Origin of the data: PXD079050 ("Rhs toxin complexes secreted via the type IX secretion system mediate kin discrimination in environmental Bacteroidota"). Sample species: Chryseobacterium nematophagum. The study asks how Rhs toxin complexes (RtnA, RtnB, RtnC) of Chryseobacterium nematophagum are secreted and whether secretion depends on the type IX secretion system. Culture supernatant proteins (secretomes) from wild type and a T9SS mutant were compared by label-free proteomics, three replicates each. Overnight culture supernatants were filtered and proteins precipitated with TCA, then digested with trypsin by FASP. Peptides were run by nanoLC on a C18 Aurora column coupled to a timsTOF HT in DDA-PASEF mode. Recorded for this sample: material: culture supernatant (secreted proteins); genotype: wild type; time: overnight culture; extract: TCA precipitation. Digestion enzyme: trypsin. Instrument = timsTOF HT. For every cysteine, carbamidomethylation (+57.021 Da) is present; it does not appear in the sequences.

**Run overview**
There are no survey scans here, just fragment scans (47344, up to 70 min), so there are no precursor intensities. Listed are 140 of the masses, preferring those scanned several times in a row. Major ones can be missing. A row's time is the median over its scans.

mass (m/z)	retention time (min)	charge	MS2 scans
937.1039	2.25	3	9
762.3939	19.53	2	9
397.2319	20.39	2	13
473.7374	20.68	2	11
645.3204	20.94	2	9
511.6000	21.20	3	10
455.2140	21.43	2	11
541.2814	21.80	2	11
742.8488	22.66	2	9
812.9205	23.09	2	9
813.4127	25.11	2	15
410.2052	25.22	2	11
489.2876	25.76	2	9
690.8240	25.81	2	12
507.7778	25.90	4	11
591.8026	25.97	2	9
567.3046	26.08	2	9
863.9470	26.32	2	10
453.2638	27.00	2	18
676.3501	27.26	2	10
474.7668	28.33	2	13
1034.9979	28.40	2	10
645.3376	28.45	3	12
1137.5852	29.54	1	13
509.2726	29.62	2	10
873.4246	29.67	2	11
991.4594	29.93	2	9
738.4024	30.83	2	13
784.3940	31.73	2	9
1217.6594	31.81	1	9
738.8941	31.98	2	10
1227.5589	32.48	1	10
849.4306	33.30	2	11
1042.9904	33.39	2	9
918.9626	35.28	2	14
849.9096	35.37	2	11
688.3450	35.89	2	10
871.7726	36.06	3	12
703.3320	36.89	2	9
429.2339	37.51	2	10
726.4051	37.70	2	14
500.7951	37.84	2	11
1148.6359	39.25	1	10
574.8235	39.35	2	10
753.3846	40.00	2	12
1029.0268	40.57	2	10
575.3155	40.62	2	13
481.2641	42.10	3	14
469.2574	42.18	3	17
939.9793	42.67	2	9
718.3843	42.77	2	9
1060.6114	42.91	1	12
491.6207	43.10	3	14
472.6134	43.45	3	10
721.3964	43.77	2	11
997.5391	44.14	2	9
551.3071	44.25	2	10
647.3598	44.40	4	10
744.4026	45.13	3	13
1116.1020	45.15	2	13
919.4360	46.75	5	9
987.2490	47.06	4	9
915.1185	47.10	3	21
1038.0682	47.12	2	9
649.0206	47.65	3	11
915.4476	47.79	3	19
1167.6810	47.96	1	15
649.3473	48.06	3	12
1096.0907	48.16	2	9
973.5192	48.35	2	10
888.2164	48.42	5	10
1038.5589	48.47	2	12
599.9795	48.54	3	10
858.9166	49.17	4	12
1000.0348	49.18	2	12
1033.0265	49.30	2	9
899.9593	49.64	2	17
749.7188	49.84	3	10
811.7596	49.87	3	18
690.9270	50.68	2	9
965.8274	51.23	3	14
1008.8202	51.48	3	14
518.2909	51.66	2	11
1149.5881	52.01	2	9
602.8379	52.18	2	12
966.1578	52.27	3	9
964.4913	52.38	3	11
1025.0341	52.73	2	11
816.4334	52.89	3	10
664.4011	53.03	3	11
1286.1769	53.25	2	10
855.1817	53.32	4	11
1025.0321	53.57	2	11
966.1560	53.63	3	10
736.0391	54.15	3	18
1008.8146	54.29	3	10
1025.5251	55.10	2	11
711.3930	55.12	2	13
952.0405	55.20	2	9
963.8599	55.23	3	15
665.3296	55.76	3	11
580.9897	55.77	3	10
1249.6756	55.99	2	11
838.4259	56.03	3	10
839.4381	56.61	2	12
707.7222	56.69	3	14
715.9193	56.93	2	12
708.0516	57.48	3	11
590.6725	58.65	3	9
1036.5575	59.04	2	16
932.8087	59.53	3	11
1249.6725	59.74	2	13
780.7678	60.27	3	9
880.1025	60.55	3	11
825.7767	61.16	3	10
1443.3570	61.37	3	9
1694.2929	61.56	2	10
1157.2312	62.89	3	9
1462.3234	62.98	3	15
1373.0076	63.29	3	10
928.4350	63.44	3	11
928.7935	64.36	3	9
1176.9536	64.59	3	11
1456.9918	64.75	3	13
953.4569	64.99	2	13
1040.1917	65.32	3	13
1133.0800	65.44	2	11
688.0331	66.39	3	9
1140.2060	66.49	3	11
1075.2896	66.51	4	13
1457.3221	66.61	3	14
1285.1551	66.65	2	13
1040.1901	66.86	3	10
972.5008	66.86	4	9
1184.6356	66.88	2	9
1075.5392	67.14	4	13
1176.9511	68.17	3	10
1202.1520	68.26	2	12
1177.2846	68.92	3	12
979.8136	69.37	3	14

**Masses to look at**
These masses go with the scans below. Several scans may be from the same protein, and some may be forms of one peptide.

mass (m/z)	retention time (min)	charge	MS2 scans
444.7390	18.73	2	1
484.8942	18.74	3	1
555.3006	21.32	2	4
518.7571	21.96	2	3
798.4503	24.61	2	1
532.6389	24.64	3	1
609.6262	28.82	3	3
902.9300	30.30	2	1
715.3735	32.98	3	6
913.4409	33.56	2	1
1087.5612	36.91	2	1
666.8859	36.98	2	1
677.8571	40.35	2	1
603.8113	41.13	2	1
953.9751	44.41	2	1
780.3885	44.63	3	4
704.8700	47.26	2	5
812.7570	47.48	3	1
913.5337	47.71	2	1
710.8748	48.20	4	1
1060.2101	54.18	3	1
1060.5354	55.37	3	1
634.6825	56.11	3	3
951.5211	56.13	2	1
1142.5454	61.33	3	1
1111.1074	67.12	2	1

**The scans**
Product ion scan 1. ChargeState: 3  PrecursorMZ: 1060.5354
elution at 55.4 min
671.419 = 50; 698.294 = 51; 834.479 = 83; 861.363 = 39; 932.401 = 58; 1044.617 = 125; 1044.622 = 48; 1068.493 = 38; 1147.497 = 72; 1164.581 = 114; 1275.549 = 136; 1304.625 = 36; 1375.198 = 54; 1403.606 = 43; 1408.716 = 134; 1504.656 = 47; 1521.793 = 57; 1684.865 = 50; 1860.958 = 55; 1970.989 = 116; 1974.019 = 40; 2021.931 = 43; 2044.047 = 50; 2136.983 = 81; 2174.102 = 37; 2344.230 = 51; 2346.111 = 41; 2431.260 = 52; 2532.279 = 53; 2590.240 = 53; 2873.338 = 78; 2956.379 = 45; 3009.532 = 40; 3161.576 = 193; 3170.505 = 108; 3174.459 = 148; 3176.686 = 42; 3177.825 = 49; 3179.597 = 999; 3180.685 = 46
Fragment ions:
671.419 → y6
834.479 → y7 +Y
1044.622 → y9 +PI
1860.958 → y16
1974.019 → y17 +I
2174.102 → y19 +EA
2344.230 → y21 +GI
2431.260 → y22 +S
2532.279 → y23 +T
2021.931 → b19
1068.493 → b20 2+ +N
2346.111 → b22 +PI
3179.597 → precursor
Rank 1: GNFLSQ[+0.9840]TSGIEAIKENDSENPIYLVNLGR (prob. 35%) or GN[+0.9840]FLSQTSGIEAIKENDSENPIYLVNLGR (prob. 35%) or GNFLSQTSGIEAIKENDSENPIYLVNLGR picked at isotope +1 (prob. 10%)

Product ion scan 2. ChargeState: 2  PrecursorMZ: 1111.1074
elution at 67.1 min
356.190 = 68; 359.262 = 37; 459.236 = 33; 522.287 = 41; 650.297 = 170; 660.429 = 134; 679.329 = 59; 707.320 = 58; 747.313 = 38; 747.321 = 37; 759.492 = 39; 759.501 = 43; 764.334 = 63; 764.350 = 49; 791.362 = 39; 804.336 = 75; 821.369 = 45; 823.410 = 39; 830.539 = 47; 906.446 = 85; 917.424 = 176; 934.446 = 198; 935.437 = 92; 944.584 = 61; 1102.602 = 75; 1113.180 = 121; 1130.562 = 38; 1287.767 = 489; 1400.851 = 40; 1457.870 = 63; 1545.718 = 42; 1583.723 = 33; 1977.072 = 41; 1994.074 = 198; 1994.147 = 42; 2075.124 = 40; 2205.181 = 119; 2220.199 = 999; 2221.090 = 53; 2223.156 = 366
Fragment ions:
359.262 → y3 +LVK
660.429 → y6 +STI
759.501 → y7 +V
830.539 → y8 +A
944.584 → y9 +N
1287.767 → y12 +PVF
1400.851 → y13 +L
1457.870 → y14 +G
1994.074 → y18
356.190 → b3 +VQQ
650.297 → b5 +MY
764.334 → b6 +N
821.369 → b7 +G
934.446 → b8 +L
1130.562 → b10 +PV
2075.124 → b19
1977.072 → y18-NH3
747.313 → b6-NH3
804.336 → b7-NH3
917.424 → b8-NH3
906.446 → a8
1102.602 → precursor-NH3 2+
Rank 1: VQQMYNGLPVFNAVSTILVK (prob. 99%)

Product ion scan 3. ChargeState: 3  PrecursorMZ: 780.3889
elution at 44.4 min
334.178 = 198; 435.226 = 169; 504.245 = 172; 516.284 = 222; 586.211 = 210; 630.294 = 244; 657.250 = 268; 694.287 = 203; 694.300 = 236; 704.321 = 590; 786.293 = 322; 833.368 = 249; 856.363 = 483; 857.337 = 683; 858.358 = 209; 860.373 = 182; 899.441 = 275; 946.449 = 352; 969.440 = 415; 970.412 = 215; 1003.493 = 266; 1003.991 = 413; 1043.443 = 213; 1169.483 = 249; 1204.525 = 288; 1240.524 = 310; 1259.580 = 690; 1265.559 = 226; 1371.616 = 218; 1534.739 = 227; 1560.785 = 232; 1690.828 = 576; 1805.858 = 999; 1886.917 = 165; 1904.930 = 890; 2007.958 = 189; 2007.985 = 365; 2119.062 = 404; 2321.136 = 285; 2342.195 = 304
Fragment ions: no ion series assigned
Rank 1: not identified

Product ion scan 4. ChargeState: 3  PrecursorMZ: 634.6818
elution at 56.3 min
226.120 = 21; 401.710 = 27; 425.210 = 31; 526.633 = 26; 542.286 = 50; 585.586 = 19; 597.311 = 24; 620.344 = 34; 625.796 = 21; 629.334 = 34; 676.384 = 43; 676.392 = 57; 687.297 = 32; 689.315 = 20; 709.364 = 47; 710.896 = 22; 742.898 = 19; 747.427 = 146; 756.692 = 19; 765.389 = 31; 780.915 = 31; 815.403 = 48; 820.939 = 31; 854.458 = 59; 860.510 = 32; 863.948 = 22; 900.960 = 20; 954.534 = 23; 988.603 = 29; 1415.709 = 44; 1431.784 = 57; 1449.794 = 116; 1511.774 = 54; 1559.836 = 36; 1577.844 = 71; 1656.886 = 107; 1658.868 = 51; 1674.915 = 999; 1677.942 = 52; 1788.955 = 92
Fragment ions:
676.384 → y6
747.427 → y7 +A
860.510 → y8 +L
988.603 → y9 +K
1449.794 → y13
1577.844 → y14 +Q
1674.915 → y15 +P
1788.955 → y16 +N
1431.784 → y13-H2O
1559.836 → y14-H2O
780.915 → y14-NH3 2+
1656.886 → y15-H2O
226.120 → int(PQ)
Rank 1: LNPQQAFDKLASTIDLK (prob. 99%)

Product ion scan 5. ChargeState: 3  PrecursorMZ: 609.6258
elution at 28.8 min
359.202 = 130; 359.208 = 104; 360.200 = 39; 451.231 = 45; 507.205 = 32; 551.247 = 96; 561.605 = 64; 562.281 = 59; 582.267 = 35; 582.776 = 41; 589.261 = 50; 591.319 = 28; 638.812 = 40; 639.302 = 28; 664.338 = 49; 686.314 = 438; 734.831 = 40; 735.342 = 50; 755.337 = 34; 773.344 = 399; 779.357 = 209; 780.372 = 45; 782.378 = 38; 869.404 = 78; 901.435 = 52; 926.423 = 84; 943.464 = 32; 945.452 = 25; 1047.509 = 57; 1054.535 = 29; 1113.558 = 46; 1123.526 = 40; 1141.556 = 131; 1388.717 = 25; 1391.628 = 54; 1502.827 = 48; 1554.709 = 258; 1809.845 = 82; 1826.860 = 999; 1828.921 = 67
Fragment ions:
779.357 → y6
926.423 → y7 +F
1054.535 → y8 +K
1141.556 → y9 +S
773.344 → b7
901.435 → b8 +K
562.281 → y9-H2O 2+
638.812 → b11-H2O 2+
639.302 → b11-NH3 2+
1391.628 → b12-H2O
1826.860 → precursor
Rank 1: LN[+0.9840]NVDESKFVFDDQR (prob. 30%) or LNNVDESKFVFDDQR picked at isotope +1 (prob. 15%) or LNN[+0.9840]VDESKFVFDDQR (prob. 10%)
A deamidated peptide is hard to tell from a heavier isotope of the unmodified one.

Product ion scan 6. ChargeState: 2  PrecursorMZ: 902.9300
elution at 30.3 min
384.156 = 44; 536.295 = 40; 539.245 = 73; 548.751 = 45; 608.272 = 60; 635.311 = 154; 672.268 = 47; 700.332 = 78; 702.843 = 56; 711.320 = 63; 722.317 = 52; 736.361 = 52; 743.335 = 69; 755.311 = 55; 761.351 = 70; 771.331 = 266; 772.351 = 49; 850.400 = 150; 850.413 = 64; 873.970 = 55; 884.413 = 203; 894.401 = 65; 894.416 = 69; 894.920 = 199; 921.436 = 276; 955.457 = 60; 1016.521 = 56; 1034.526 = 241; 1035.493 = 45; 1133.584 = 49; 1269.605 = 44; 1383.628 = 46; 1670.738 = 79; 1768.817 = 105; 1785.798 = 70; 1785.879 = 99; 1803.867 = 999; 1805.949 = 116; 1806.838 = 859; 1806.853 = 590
Fragment ions:
635.311 → y6
736.361 → y7 +T
850.400 → y8 +N
921.436 → y9 +A
1034.526 → y10 +L
1133.584 → y11 +V
384.156 → b3 +YGY
672.268 → b6 +SSN
771.331 → b7 +V
884.413 → b8 +L
955.457 → b9 +A
1016.521 → y10-H2O
702.843 → y14-NH3 2+
743.335 → a7
894.416 → precursor-NH3 2+
Rank 1: YGYSSNVLANTTNGSTR (prob. 90%)

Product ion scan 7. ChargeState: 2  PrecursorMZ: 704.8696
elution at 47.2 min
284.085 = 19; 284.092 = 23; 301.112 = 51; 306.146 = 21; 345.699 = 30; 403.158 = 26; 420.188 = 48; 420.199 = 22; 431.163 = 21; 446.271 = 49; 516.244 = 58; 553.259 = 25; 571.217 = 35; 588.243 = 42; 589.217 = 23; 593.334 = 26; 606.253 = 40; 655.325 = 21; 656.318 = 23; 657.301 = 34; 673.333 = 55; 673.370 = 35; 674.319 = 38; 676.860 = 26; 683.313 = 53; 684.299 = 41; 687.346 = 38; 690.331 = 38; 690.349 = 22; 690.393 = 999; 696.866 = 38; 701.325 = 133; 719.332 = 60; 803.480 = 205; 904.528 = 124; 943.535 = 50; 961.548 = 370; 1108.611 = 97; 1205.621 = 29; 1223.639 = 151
Fragment ions:
446.271 → y4
593.334 → y5 +F
690.393 → y6 +P
345.699 → y6 2+
803.480 → y7 +I
904.528 → y8 +T
961.548 → y9 +G
1108.611 → y10 +F
1223.639 → y11 +D
301.112 → b3 +GQD
606.253 → b6 +FGT
719.332 → b7 +I
673.370 → y6-NH3
943.535 → y9-H2O
1205.621 → y11-H2O
284.085 → b3-NH3
431.163 → b4-NH3
588.243 → b6-H2O
589.217 → b6-NH3
701.325 → b7-H2O
306.146 → int(FGT)
Rank 1: GQDFGTIPFASIR (prob. 99%)

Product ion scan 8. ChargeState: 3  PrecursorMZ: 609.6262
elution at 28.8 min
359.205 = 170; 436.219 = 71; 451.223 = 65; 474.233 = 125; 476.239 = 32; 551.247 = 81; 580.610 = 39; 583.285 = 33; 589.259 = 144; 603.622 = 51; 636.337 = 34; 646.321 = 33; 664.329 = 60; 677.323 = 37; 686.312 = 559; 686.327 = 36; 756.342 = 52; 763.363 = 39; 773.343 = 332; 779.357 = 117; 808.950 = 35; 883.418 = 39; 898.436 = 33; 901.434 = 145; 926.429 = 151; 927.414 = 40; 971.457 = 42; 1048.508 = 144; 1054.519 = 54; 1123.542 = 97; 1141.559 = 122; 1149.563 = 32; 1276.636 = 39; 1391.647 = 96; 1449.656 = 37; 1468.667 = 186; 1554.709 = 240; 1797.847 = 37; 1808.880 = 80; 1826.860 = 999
Fragment ions: no ion series assigned
Rank 1: unassigned

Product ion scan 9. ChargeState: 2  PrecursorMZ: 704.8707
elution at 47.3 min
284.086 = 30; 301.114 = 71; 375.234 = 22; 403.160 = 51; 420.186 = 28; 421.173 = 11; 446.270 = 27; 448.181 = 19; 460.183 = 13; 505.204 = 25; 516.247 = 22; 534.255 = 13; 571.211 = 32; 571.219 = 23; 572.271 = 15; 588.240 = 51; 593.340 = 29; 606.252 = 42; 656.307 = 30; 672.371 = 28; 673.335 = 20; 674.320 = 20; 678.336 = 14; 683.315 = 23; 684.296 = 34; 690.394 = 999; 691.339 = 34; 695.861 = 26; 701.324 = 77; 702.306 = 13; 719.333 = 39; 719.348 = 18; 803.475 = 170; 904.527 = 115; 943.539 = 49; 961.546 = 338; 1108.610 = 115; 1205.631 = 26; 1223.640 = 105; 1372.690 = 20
Same precursor as scan 7 and at about the same time. The peaks in common include scan 7's y4, y5, y6, y7, y8, y9, y10 and y11.
Fragment ions:
375.234 → y3 +SIR
446.270 → y4 +A
593.340 → y5 +F
690.394 → y6 +P
803.475 → y7 +I
904.527 → y8 +T
961.546 → y9 +G
1108.610 → y10 +F
1223.640 → y11 +D
301.114 → b3 +GQD
448.181 → b4 +F
505.204 → b5 +G
606.252 → b6 +T
719.333 → b7 +I
943.539 → y9-H2O
1205.631 → y11-H2O
284.086 → b3-NH3
588.240 → b6-H2O
701.324 → b7-H2O
702.306 → b7-NH3
420.186 → a4
691.339 → a7
695.861 → precursor-H2O 2+
421.173 → int(DFGT)
Rank 1: GQDFGTIPFASIR (prob. 99%)

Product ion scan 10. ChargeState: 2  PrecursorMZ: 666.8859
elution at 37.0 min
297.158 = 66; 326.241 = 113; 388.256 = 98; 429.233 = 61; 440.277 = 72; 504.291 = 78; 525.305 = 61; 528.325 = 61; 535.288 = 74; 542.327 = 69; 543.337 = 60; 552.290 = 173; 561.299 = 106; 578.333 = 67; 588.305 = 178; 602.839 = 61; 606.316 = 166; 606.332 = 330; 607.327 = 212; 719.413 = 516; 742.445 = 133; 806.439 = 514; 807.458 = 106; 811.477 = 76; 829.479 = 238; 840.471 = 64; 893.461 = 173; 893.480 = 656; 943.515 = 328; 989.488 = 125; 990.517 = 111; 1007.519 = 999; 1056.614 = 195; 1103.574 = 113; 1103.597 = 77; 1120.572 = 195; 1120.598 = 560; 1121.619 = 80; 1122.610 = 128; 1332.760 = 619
Fragment ions:
388.256 → y4
535.288 → y5 +M[+15.9949]
606.332 → y6 +A
719.413 → y7 +I
806.439 → y8 +S
893.480 → y9 +S
1007.519 → y10 +N
1120.598 → y11 +I
326.241 → b3 +VII
542.327 → y6-CH4SO
742.445 → y8-CH4SO
829.479 → y9-CH4SO
943.515 → y10-CH4SO
1103.574 → y11-NH3
552.290 → y11-NH3 2+
1332.760 → precursor
Rank 1: VIINSSIAM[+15.9949]AVAK (prob. 99%)

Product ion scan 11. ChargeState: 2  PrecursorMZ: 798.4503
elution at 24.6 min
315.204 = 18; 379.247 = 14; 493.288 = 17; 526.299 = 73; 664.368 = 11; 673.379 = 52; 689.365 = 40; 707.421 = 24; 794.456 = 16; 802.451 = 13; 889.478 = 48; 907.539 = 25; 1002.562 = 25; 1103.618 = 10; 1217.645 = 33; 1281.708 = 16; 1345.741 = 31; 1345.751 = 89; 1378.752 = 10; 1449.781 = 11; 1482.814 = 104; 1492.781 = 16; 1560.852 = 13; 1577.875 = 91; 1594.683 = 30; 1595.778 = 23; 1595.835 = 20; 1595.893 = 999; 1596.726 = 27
Fragment ions:
315.204 → y3 +PAK
526.299 → y5 +PN
689.365 → y6 +Y
802.451 → y7 +I
889.478 → y8 +S
1002.562 → y9 +I
1103.618 → y10 +T
1217.645 → y11 +N
1345.751 → y12 +K
673.379 → y12 2+
1482.814 → y13 +H
379.247 → b3 +IHK
493.288 → b4 +N
707.421 → b6 +TI
794.456 → b7 +S
907.539 → b8 +I
1281.708 → b11 +YPN
1378.752 → b12 +P
1449.781 → b13 +A
664.368 → y12-H2O 2+
1595.893 → precursor
Rank 1: IHKNTISIYPNPAK (prob. 99%)

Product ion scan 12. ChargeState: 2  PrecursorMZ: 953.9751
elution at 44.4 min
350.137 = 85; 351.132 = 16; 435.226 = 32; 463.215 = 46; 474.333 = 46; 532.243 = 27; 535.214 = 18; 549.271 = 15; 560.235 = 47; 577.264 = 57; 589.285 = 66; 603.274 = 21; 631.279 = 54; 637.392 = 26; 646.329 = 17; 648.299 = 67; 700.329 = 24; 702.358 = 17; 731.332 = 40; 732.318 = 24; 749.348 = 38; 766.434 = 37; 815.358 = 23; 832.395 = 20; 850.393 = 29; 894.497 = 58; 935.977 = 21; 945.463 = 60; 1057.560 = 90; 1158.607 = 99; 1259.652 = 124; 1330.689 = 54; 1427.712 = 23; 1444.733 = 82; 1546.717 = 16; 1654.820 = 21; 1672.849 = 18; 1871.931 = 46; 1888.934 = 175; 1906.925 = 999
Fragment ions:
474.333 → y4
637.392 → y5 +Y
766.434 → y6 +E
894.497 → y7 +Q
1057.560 → y8 +Y
1158.607 → y9 +T
1259.652 → y10 +T
1330.689 → y11 +A
1444.733 → y12 +N
1672.849 → y14 +DL
350.137 → b3 +YAD
463.215 → b4 +L
577.264 → b5 +N
648.299 → b6 +A
749.348 → b7 +T
850.393 → b8 +T
1427.712 → y12-NH3
1654.820 → y14-H2O
560.235 → b5-NH3
631.279 → b6-NH3
731.332 → b7-H2O
732.318 → b7-NH3
832.395 → b8-H2O
435.226 → a4
549.271 → a5
945.463 → precursor-NH3 2+
Rank 1: YADLNATTYQEYTILK (prob. 99%)

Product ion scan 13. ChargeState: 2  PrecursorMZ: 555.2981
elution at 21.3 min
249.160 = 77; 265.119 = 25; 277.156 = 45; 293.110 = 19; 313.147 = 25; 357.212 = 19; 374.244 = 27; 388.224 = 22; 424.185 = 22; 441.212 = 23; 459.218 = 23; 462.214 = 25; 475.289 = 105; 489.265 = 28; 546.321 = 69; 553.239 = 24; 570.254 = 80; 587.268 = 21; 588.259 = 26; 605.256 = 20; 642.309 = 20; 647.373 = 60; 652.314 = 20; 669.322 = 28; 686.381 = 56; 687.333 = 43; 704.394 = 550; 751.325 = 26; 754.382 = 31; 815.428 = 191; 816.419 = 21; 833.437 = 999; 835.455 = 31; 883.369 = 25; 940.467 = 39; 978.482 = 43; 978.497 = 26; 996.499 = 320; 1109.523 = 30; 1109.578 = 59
Fragment ions:
374.244 → y3 +QVK
475.289 → y4 +T
546.321 → y5 +A
647.373 → y6 +T
704.394 → y7 +G
833.437 → y8 +E
996.499 → y9 +Y
277.156 → b2 +IY
357.212 → y3-NH3
686.381 → y7-H2O
815.428 → y8-H2O
816.419 → y8-NH3
978.482 → y9-H2O
249.160 → a2
1109.578 → precursor
Rank 1: IYEGTATQVK (prob. 99%)

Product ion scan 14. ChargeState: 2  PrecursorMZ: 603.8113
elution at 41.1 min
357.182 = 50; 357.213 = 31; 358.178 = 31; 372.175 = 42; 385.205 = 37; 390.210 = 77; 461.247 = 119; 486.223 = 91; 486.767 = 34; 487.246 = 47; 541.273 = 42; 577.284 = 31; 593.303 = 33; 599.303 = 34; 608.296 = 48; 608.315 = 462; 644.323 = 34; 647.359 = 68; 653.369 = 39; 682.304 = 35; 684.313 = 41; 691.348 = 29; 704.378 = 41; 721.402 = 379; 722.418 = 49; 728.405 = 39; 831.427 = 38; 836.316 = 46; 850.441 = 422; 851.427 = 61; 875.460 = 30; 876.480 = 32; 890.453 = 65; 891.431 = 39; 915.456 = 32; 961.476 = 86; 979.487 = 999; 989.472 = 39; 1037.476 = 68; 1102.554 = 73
Fragment ions:
390.210 → y3 +NTR
461.247 → y4 +A
608.315 → y5 +F
721.402 → y6 +L
850.441 → y7 +E
979.487 → y8 +E
486.223 → b4
599.303 → b5 +L
704.378 → y6-NH3
961.476 → y8-H2O
372.175 → int(IEE)
Rank 1: NIEELFANTR (prob. 99%)

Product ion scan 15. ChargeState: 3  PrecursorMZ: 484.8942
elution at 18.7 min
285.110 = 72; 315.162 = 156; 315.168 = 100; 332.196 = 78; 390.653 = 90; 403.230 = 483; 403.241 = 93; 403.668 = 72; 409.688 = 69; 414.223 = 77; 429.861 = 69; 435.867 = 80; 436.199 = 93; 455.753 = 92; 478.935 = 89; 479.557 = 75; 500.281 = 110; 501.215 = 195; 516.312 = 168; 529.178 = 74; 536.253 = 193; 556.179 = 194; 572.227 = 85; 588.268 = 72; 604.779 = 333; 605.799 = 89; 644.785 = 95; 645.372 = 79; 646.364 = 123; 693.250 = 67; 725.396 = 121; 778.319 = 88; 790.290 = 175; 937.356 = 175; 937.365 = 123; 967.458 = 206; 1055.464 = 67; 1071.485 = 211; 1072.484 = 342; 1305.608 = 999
Fragment ions:
332.196 → y3 +QGK
403.230 → y4 +A
516.312 → y5 +I
1071.485 → y9
536.253 → y9 2+
604.779 → y10 2+ +H
1305.608 → y11 +P
937.365 → b7
315.168 → y3-NH3
644.785 → b11-H2O 2+
556.179 → int(HECE)
790.290 → int(PHHECE)
Rank 1: FPHHECEIAQGK (prob. 99%)

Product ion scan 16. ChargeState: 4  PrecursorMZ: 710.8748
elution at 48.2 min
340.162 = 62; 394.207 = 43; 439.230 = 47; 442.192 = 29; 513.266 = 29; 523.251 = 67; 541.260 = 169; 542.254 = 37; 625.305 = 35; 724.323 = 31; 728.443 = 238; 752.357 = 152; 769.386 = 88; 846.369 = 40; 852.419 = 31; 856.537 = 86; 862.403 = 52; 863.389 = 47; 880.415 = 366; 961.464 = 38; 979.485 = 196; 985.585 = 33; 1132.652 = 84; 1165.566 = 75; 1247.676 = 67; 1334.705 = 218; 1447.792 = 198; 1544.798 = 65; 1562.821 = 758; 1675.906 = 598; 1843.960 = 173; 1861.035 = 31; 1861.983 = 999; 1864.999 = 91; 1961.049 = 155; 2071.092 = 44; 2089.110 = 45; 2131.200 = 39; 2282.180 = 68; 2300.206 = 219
Fragment ions:
728.443 → y6
856.537 → y7 +K
985.585 → y8 +E
1132.652 → y9 +F
1247.676 → y10 +D
1334.705 → y11 +S
1447.792 → y12 +L
1562.821 → y13 +D
1675.906 → y14 +I
1861.983 → y15 +W
1961.049 → y16 +V
2089.110 → y17 +Q
2300.206 → y19 +PN
541.260 → b6
752.357 → b8 +PN
880.415 → b9 +Q
979.485 → b10 +V
1165.566 → b11 +W
1544.798 → y13-H2O
1843.960 → y15-H2O
2071.092 → y17-H2O
2282.180 → y19-H2O
394.207 → b5-H2O
523.251 → b6-H2O
862.403 → b9-H2O
863.389 → b9-NH3
513.266 → a6
852.419 → a9
340.162 → int(PNQ)
439.230 → int(PNQV)
442.192 → int(TEPN)
Rank 1: VGGPTEPNQVWIDLSDFEKPTINKR (prob. 99%)

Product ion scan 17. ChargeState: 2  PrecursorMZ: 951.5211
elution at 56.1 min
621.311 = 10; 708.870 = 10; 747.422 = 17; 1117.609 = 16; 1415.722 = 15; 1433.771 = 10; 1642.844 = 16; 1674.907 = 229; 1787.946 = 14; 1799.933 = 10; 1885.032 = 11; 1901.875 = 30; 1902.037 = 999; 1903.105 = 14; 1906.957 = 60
Fragment ions:
747.422 → y7
1674.907 → y15
1642.844 → b15
1902.037 → precursor
Rank 1: LNPQQAFDKLASTIDLK (prob. 60%)

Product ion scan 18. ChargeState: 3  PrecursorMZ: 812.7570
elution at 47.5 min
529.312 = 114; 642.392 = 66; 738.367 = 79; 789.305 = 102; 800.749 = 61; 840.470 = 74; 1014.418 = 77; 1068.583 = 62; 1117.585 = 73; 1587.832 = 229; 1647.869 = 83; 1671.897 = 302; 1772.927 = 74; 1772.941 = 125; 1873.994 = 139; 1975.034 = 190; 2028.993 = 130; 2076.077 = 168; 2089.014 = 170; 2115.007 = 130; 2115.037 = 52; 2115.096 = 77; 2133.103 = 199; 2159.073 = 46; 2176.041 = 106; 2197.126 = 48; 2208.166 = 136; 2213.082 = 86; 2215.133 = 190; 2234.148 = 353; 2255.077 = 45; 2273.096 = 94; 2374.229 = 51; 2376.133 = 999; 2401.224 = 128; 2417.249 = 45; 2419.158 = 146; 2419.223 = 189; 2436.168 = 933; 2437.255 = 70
Fragment ions:
1671.897 → y14
1772.941 → y15 +T
1873.994 → y16 +T
1975.034 → y17 +T
2076.077 → y18 +T
2133.103 → y19 +G
2234.148 → y20 +T
1117.585 → y20 2+
2115.096 → y19-H2O
2159.073 → b20-H2O
2273.096 → b21-NH3
Rank 1: TTTGTTTTPGAYVYPDRFFVLK (prob. 90%)

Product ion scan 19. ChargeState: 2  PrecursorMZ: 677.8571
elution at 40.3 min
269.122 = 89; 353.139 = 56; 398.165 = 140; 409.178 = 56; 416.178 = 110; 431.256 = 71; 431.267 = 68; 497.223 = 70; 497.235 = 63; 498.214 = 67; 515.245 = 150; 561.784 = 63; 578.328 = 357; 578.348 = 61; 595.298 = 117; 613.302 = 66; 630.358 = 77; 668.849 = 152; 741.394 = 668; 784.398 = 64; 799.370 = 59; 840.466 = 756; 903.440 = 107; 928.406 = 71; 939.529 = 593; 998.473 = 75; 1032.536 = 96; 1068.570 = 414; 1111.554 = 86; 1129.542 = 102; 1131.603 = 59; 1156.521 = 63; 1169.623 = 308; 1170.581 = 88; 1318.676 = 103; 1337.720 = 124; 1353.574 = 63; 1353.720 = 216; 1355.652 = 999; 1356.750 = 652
Fragment ions:
431.256 → y4
578.328 → y5 +F
741.394 → y6 +Y
840.466 → y7 +V
939.529 → y8 +V
1068.570 → y9 +E
1169.623 → y10 +T
416.178 → b4
515.245 → b5 +V
269.122 → b3-H2O
398.165 → b4-H2O
497.235 → b5-H2O
498.214 → b5-NH3
668.849 → precursor-H2O 2+
Rank 1: NATEVVYFGNLK (prob. 99%)

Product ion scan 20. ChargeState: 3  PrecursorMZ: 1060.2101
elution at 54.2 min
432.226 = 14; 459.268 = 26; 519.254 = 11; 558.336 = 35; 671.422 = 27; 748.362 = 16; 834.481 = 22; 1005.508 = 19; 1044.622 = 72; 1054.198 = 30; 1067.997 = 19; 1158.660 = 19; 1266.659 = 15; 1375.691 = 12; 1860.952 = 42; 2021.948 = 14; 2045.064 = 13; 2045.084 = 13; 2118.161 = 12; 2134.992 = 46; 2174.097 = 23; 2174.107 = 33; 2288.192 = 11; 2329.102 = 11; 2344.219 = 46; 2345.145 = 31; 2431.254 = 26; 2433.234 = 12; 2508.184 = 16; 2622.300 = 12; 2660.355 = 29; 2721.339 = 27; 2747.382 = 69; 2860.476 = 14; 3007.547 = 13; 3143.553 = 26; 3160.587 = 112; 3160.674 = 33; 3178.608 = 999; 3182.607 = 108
Fragment ions:
459.268 → y4
558.336 → y5 +V
671.422 → y6 +L
834.481 → y7 +Y
1044.622 → y9 +PI
1158.660 → y10 +N
1860.952 → y16
2045.064 → y18 +AI
2174.107 → y19 +E
2344.219 → y21 +GI
2431.254 → y22 +S
1266.659 → y23 2+ +T
2660.355 → y24 +Q
2747.382 → y25 +S
2860.476 → y26 +L
3007.547 → y27 +F
432.226 → b4
519.254 → b5 +S
748.362 → b7 +QT
1005.508 → b10 +SGI
2134.992 → b20
1067.997 → b20 2+
2345.145 → b22 +PI
2508.184 → b23 +Y
1054.198 → precursor-H2O 3+
3178.608 → precursor
Rank 1: GNFLSQTSGIEAIKENDSENPIYLVNLGR (prob. 99%)

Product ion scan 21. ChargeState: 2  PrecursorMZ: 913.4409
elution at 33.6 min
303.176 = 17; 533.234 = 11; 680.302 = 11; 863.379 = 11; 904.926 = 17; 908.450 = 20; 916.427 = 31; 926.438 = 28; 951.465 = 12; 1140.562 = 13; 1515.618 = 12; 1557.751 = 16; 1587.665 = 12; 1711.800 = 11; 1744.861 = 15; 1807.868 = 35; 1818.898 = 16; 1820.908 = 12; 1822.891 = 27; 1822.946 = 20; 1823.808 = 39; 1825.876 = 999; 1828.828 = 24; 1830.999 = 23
Fragment ions:
303.176 → y2 +QR
533.234 → y4 +DD
680.302 → y5 +F
926.438 → y7 +FV
904.926 → precursor-NH3 2+
1825.876 → precursor
Rank 1: LNNVDESKFVFDDQR (prob. 90%)

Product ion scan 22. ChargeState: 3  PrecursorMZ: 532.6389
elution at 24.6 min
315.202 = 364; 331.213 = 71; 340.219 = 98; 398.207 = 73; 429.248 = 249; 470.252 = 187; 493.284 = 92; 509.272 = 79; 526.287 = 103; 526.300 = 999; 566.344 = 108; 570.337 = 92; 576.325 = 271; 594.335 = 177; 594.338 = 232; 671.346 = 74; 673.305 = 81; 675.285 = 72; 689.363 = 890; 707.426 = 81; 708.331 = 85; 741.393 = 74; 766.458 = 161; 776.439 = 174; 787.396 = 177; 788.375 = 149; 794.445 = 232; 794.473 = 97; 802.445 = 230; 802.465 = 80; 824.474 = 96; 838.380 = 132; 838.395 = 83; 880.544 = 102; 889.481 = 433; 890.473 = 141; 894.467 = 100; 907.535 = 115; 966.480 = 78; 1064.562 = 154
The same neutral mass as scan 11, in a different charge state and at about the same time. Shared peaks include scan 11's b6, b7, b8, y3, y5, y6, y7 and y8.
Fragment ions:
315.202 → y3 +PAK
429.248 → y4 +N
526.300 → y5 +P
689.363 → y6 +Y
802.445 → y7 +I
889.481 → y8 +S
493.284 → b4
594.335 → b5 +T
707.426 → b6 +I
794.445 → b7 +S
907.535 → b8 +I
509.272 → y5-NH3
576.325 → b5-H2O
776.439 → b7-H2O
566.344 → a5
766.458 → a7
Rank 1: IHKNTISIYPNPAK (prob. 99%)

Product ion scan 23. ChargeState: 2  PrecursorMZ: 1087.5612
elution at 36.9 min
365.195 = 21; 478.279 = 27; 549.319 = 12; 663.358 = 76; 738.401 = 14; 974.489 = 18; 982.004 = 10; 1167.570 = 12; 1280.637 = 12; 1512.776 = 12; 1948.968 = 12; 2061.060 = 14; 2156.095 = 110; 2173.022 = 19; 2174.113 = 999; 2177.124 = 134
Fragment ions:
738.401 → y7
1167.570 → y10 +HEY
1280.637 → y11 +I
982.004 → y18 2+
2174.113 → precursor
Rank 1: NPGVDNAIIIHEYAHGLANR (prob. 60%)

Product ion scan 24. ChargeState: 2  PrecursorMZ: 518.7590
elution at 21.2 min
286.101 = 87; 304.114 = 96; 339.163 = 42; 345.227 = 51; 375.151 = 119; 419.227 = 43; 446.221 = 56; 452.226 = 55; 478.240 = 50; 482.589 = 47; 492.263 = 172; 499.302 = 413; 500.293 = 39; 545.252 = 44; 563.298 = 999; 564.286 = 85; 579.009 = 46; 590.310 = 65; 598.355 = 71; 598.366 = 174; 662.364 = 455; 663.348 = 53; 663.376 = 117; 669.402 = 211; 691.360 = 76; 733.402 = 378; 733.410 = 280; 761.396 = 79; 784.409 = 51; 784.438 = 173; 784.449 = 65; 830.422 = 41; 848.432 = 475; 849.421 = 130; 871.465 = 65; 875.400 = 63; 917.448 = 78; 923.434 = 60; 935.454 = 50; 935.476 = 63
Fragment ions:
345.227 → y3 +AVR
492.263 → y4 +M[+15.9949]
563.298 → y5 +A
662.364 → y6 +V
733.402 → y7 +A
848.432 → y8 +D
935.454 → y9 +S
304.114 → b3 +TSD
375.151 → b4 +A
545.252 → b6 +VA
499.302 → y5-CH4SO
598.366 → y6-CH4SO
669.402 → y7-CH4SO
830.422 → y8-H2O
871.465 → y9-CH4SO
917.448 → y9-H2O
286.101 → b3-H2O
Rank 1: TSDAVAM[+15.9949]AVR (prob. 99%)

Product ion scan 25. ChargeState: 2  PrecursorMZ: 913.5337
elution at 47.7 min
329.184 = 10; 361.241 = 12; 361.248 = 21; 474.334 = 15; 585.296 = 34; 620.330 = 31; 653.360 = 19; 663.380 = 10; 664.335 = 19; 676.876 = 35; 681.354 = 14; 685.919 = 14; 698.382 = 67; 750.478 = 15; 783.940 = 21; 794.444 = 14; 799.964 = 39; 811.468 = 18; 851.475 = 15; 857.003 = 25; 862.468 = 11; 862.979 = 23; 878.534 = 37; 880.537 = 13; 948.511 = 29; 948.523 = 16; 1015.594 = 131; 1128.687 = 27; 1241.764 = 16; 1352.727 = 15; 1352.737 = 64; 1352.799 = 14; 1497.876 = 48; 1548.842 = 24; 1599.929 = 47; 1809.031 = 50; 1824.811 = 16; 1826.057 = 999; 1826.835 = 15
Fragment ions:
361.248 → y3 +TIK
474.334 → y4 +I
750.478 → y6 +YL
878.534 → y8 +GA
1015.594 → y9 +H
1128.687 → y10 +I
1241.764 → y11 +L
1497.876 → y13 +QQ
799.964 → y14 2+ +T
857.003 → y15 2+ +N
329.184 → b3 +INT
585.296 → b5 +QQ
698.382 → b6 +L
811.468 → b7 +I
948.523 → b8 +H
620.330 → b11 2+ +GAY
1352.727 → b12 +L
676.876 → b12 2+
783.940 → b14 2+ +IT
1352.799 → y12-NH3
681.354 → b6-NH3
794.444 → b7-NH3
1548.842 → b14-H2O
1826.057 → precursor
Rank 1: INTQQLIHGAYLITIK (prob. 99%)

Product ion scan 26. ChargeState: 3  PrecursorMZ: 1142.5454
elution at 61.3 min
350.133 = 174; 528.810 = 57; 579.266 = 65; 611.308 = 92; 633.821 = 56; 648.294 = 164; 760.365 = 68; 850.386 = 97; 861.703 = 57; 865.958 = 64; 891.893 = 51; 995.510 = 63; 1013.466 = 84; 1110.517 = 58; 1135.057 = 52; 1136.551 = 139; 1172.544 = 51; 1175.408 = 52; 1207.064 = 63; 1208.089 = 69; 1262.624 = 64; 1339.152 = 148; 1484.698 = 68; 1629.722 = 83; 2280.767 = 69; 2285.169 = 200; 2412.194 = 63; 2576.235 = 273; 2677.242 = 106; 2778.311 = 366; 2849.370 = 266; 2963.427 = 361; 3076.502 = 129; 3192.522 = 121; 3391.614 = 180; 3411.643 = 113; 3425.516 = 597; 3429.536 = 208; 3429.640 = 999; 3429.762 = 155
Compared with scan 12, this peptide measures about 1518.68 Da heavier. Shared peaks include that scan's b3, b6 and b8. Moved by the same mass: that scan's y8 to 2576.235 (y20 here), y9 to 2677.242 (y21 here), y10 to 2778.311 (y22 here), y11 to 2849.370 (y23 here), y12 to 2963.427 (y24 here).
Fragment ions:
2576.235 → y20
2677.242 → y21 +T
1339.152 → y21 2+
2778.311 → y22 +T
2849.370 → y23 +A
2963.427 → y24 +N
3076.502 → y25 +L
350.133 → b3 +YAD
648.294 → b6 +LNA
850.386 → b8 +TT
1013.466 → b9 +Y
1110.517 → b19 2+
1629.722 → b14-H2O
1136.551 → precursor-H2O 3+
Rank 1: YADLNATTYQEYTILKDSEYNFNFFNLK (prob. 90%)

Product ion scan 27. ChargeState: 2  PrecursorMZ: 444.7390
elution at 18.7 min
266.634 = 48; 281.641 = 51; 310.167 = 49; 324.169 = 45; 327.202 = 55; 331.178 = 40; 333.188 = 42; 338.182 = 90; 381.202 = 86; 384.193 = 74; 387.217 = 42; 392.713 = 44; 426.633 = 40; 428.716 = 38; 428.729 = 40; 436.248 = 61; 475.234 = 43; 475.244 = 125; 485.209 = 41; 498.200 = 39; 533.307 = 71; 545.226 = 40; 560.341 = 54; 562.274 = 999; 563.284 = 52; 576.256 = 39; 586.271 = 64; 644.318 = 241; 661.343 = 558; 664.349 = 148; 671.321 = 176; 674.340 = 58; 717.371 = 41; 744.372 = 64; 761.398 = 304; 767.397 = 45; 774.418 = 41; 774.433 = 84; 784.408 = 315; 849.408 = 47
Fragment ions:
338.182 → y2 +YR
475.244 → y3 +H
562.274 → y4 +S
281.641 → y4 2+
661.343 → y5 +V
331.178 → y5 2+
774.433 → y6 +L
327.202 → b3 +NLV
644.318 → y5-NH3
324.169 → int(VSH)
Rank 1: NLVSHYR (prob. 99%)

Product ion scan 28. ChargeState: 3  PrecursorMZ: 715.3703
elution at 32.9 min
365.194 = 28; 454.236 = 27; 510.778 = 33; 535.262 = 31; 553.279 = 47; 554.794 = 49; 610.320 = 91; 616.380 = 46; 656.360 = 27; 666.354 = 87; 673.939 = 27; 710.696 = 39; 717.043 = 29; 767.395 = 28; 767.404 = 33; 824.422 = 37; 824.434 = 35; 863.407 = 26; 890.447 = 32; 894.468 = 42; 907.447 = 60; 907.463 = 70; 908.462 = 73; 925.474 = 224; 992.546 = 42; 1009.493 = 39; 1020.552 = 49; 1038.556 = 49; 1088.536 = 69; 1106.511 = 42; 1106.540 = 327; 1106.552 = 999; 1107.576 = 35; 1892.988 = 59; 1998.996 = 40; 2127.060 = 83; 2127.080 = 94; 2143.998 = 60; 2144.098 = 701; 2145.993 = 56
Fragment ions: no ion series assigned
Rank 1: unidentified
Some peaks fit a peptide that may have been co-isolated: NHLTSLTGTLPNYDNNKLK, 3+, precursor 715.04. Ions: b3 365.194, y5 616.380, b6 666.354, b7 767.404, b8 824.422, y7 894.468, b9 925.474, b10 1038.556

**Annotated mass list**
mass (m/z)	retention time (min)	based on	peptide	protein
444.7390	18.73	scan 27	NLVSHYR	T9SS C-terminal target domain-containing protein (A0A3M7L9C6)
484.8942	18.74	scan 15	FPHHECEIAQGK	cysS
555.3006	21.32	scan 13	IYEGTATQVK	TerD family protein (A0A3M7LC08)
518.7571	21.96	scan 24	TSDAVAM[+15.9949]AVR	Bifunctional nuclease family protein (A0A3M7TG96)
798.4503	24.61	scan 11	IHKNTISIYPNPAK	T9SS C-terminal target domain-containing protein (A0A3M7L9C6)
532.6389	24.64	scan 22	IHKNTISIYPNPAK	T9SS C-terminal target domain-containing protein (A0A3M7L9C6)
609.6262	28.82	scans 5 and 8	LN[+0.9840]NVDESKFVFDDQR (only a guess)	HmuY protein (A0A3M7L735), if the peptide is right
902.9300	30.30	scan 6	YGYSSNVLANTTNGSTR	T9SS C-terminal target domain-containing protein (A0A3M7L9C6)
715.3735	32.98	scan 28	unlabelled	-
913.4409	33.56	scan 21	LNNVDESKFVFDDQR	HmuY protein (A0A3M7L735)
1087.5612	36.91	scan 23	NPGVDNAIIIHEYAHGLANR (uncertain)	T9SS C-terminal target domain-containing protein (A0A3M7L9C6), if the peptide is right
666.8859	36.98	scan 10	VIINSSIAM[+15.9949]AVAK	HmuY protein (A0A3M7L735)
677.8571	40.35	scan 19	NATEVVYFGNLK	TerD family protein (A0A3M7LC08)
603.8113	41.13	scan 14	NIEELFANTR	cysS
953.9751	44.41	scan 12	YADLNATTYQEYTILK	HmuY protein (A0A3M7L735)
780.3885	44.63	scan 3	unlabelled	-
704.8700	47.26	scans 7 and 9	GQDFGTIPFASIR	TerD family protein (A0A3M7LC08)
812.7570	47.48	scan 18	TTTGTTTTPGAYVYPDRFFVLK	HmuY protein (A0A3M7L735)
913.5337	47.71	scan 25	INTQQLIHGAYLITIK	T9SS C-terminal target domain-containing protein (A0A3M7L8Y9)
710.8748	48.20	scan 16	VGGPTEPNQVWIDLSDFEKPTINKR	HmuY protein (A0A3M7L735)
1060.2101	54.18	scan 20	GNFLSQTSGIEAIKENDSENPIYLVNLGR	HmuY protein (A0A3M7L735)
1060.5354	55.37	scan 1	GNFLSQ[+0.9840]TSGIEAIKENDSENPIYLVNLGR (modification uncertain)	HmuY protein (A0A3M7L735)
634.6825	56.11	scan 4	LNPQQAFDKLASTIDLK	T9SS C-terminal target domain-containing protein (A0A3M7L9C6)
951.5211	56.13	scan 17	LNPQQAFDKLASTIDLK (uncertain)	T9SS C-terminal target domain-containing protein (A0A3M7L9C6), if the peptide is right
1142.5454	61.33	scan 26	YADLNATTYQEYTILKDSEYNFNFFNLK	HmuY protein (A0A3M7L735)
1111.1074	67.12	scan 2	VQQMYNGLPVFNAVSTILVK	T9SS C-terminal target domain-containing protein (A0A3M7L9C6)

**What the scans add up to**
- Scans 1, 10, 12, 16, 18, 20, 21 and 26: 7 peptides of HmuY protein (D1632_13140, A0A3M7L735). These scans cover residues 41-65, 80-92, 132-160, 199-226, 296-310 and 318-339 of its 370 residues. Scan 5 may belong here too.
- Scans 2, 4, 6, 11, 22 and 27: 5 peptides of T9SS C-terminal target domain-containing protein (D1632_13315, A0A3M7L9C6). These scans cover residues 65-84, 109-125, 144-150, 697-713 and 798-811 of its 881 residues. Scans 17 and 23 may belong here too.
- Scans 7, 9, 13 and 19: 3 peptides of TerD family protein (D1632_16005, A0A3M7LC08). These scans cover residues 61-72 and 123-145 of its 203 residues.
- Scans 14 and 15: 2 peptides of Cysteine--tRNA ligase (cysS, A0A3M7TCP4). These scans cover residues 173-182 and 248-259 of its 488 residues.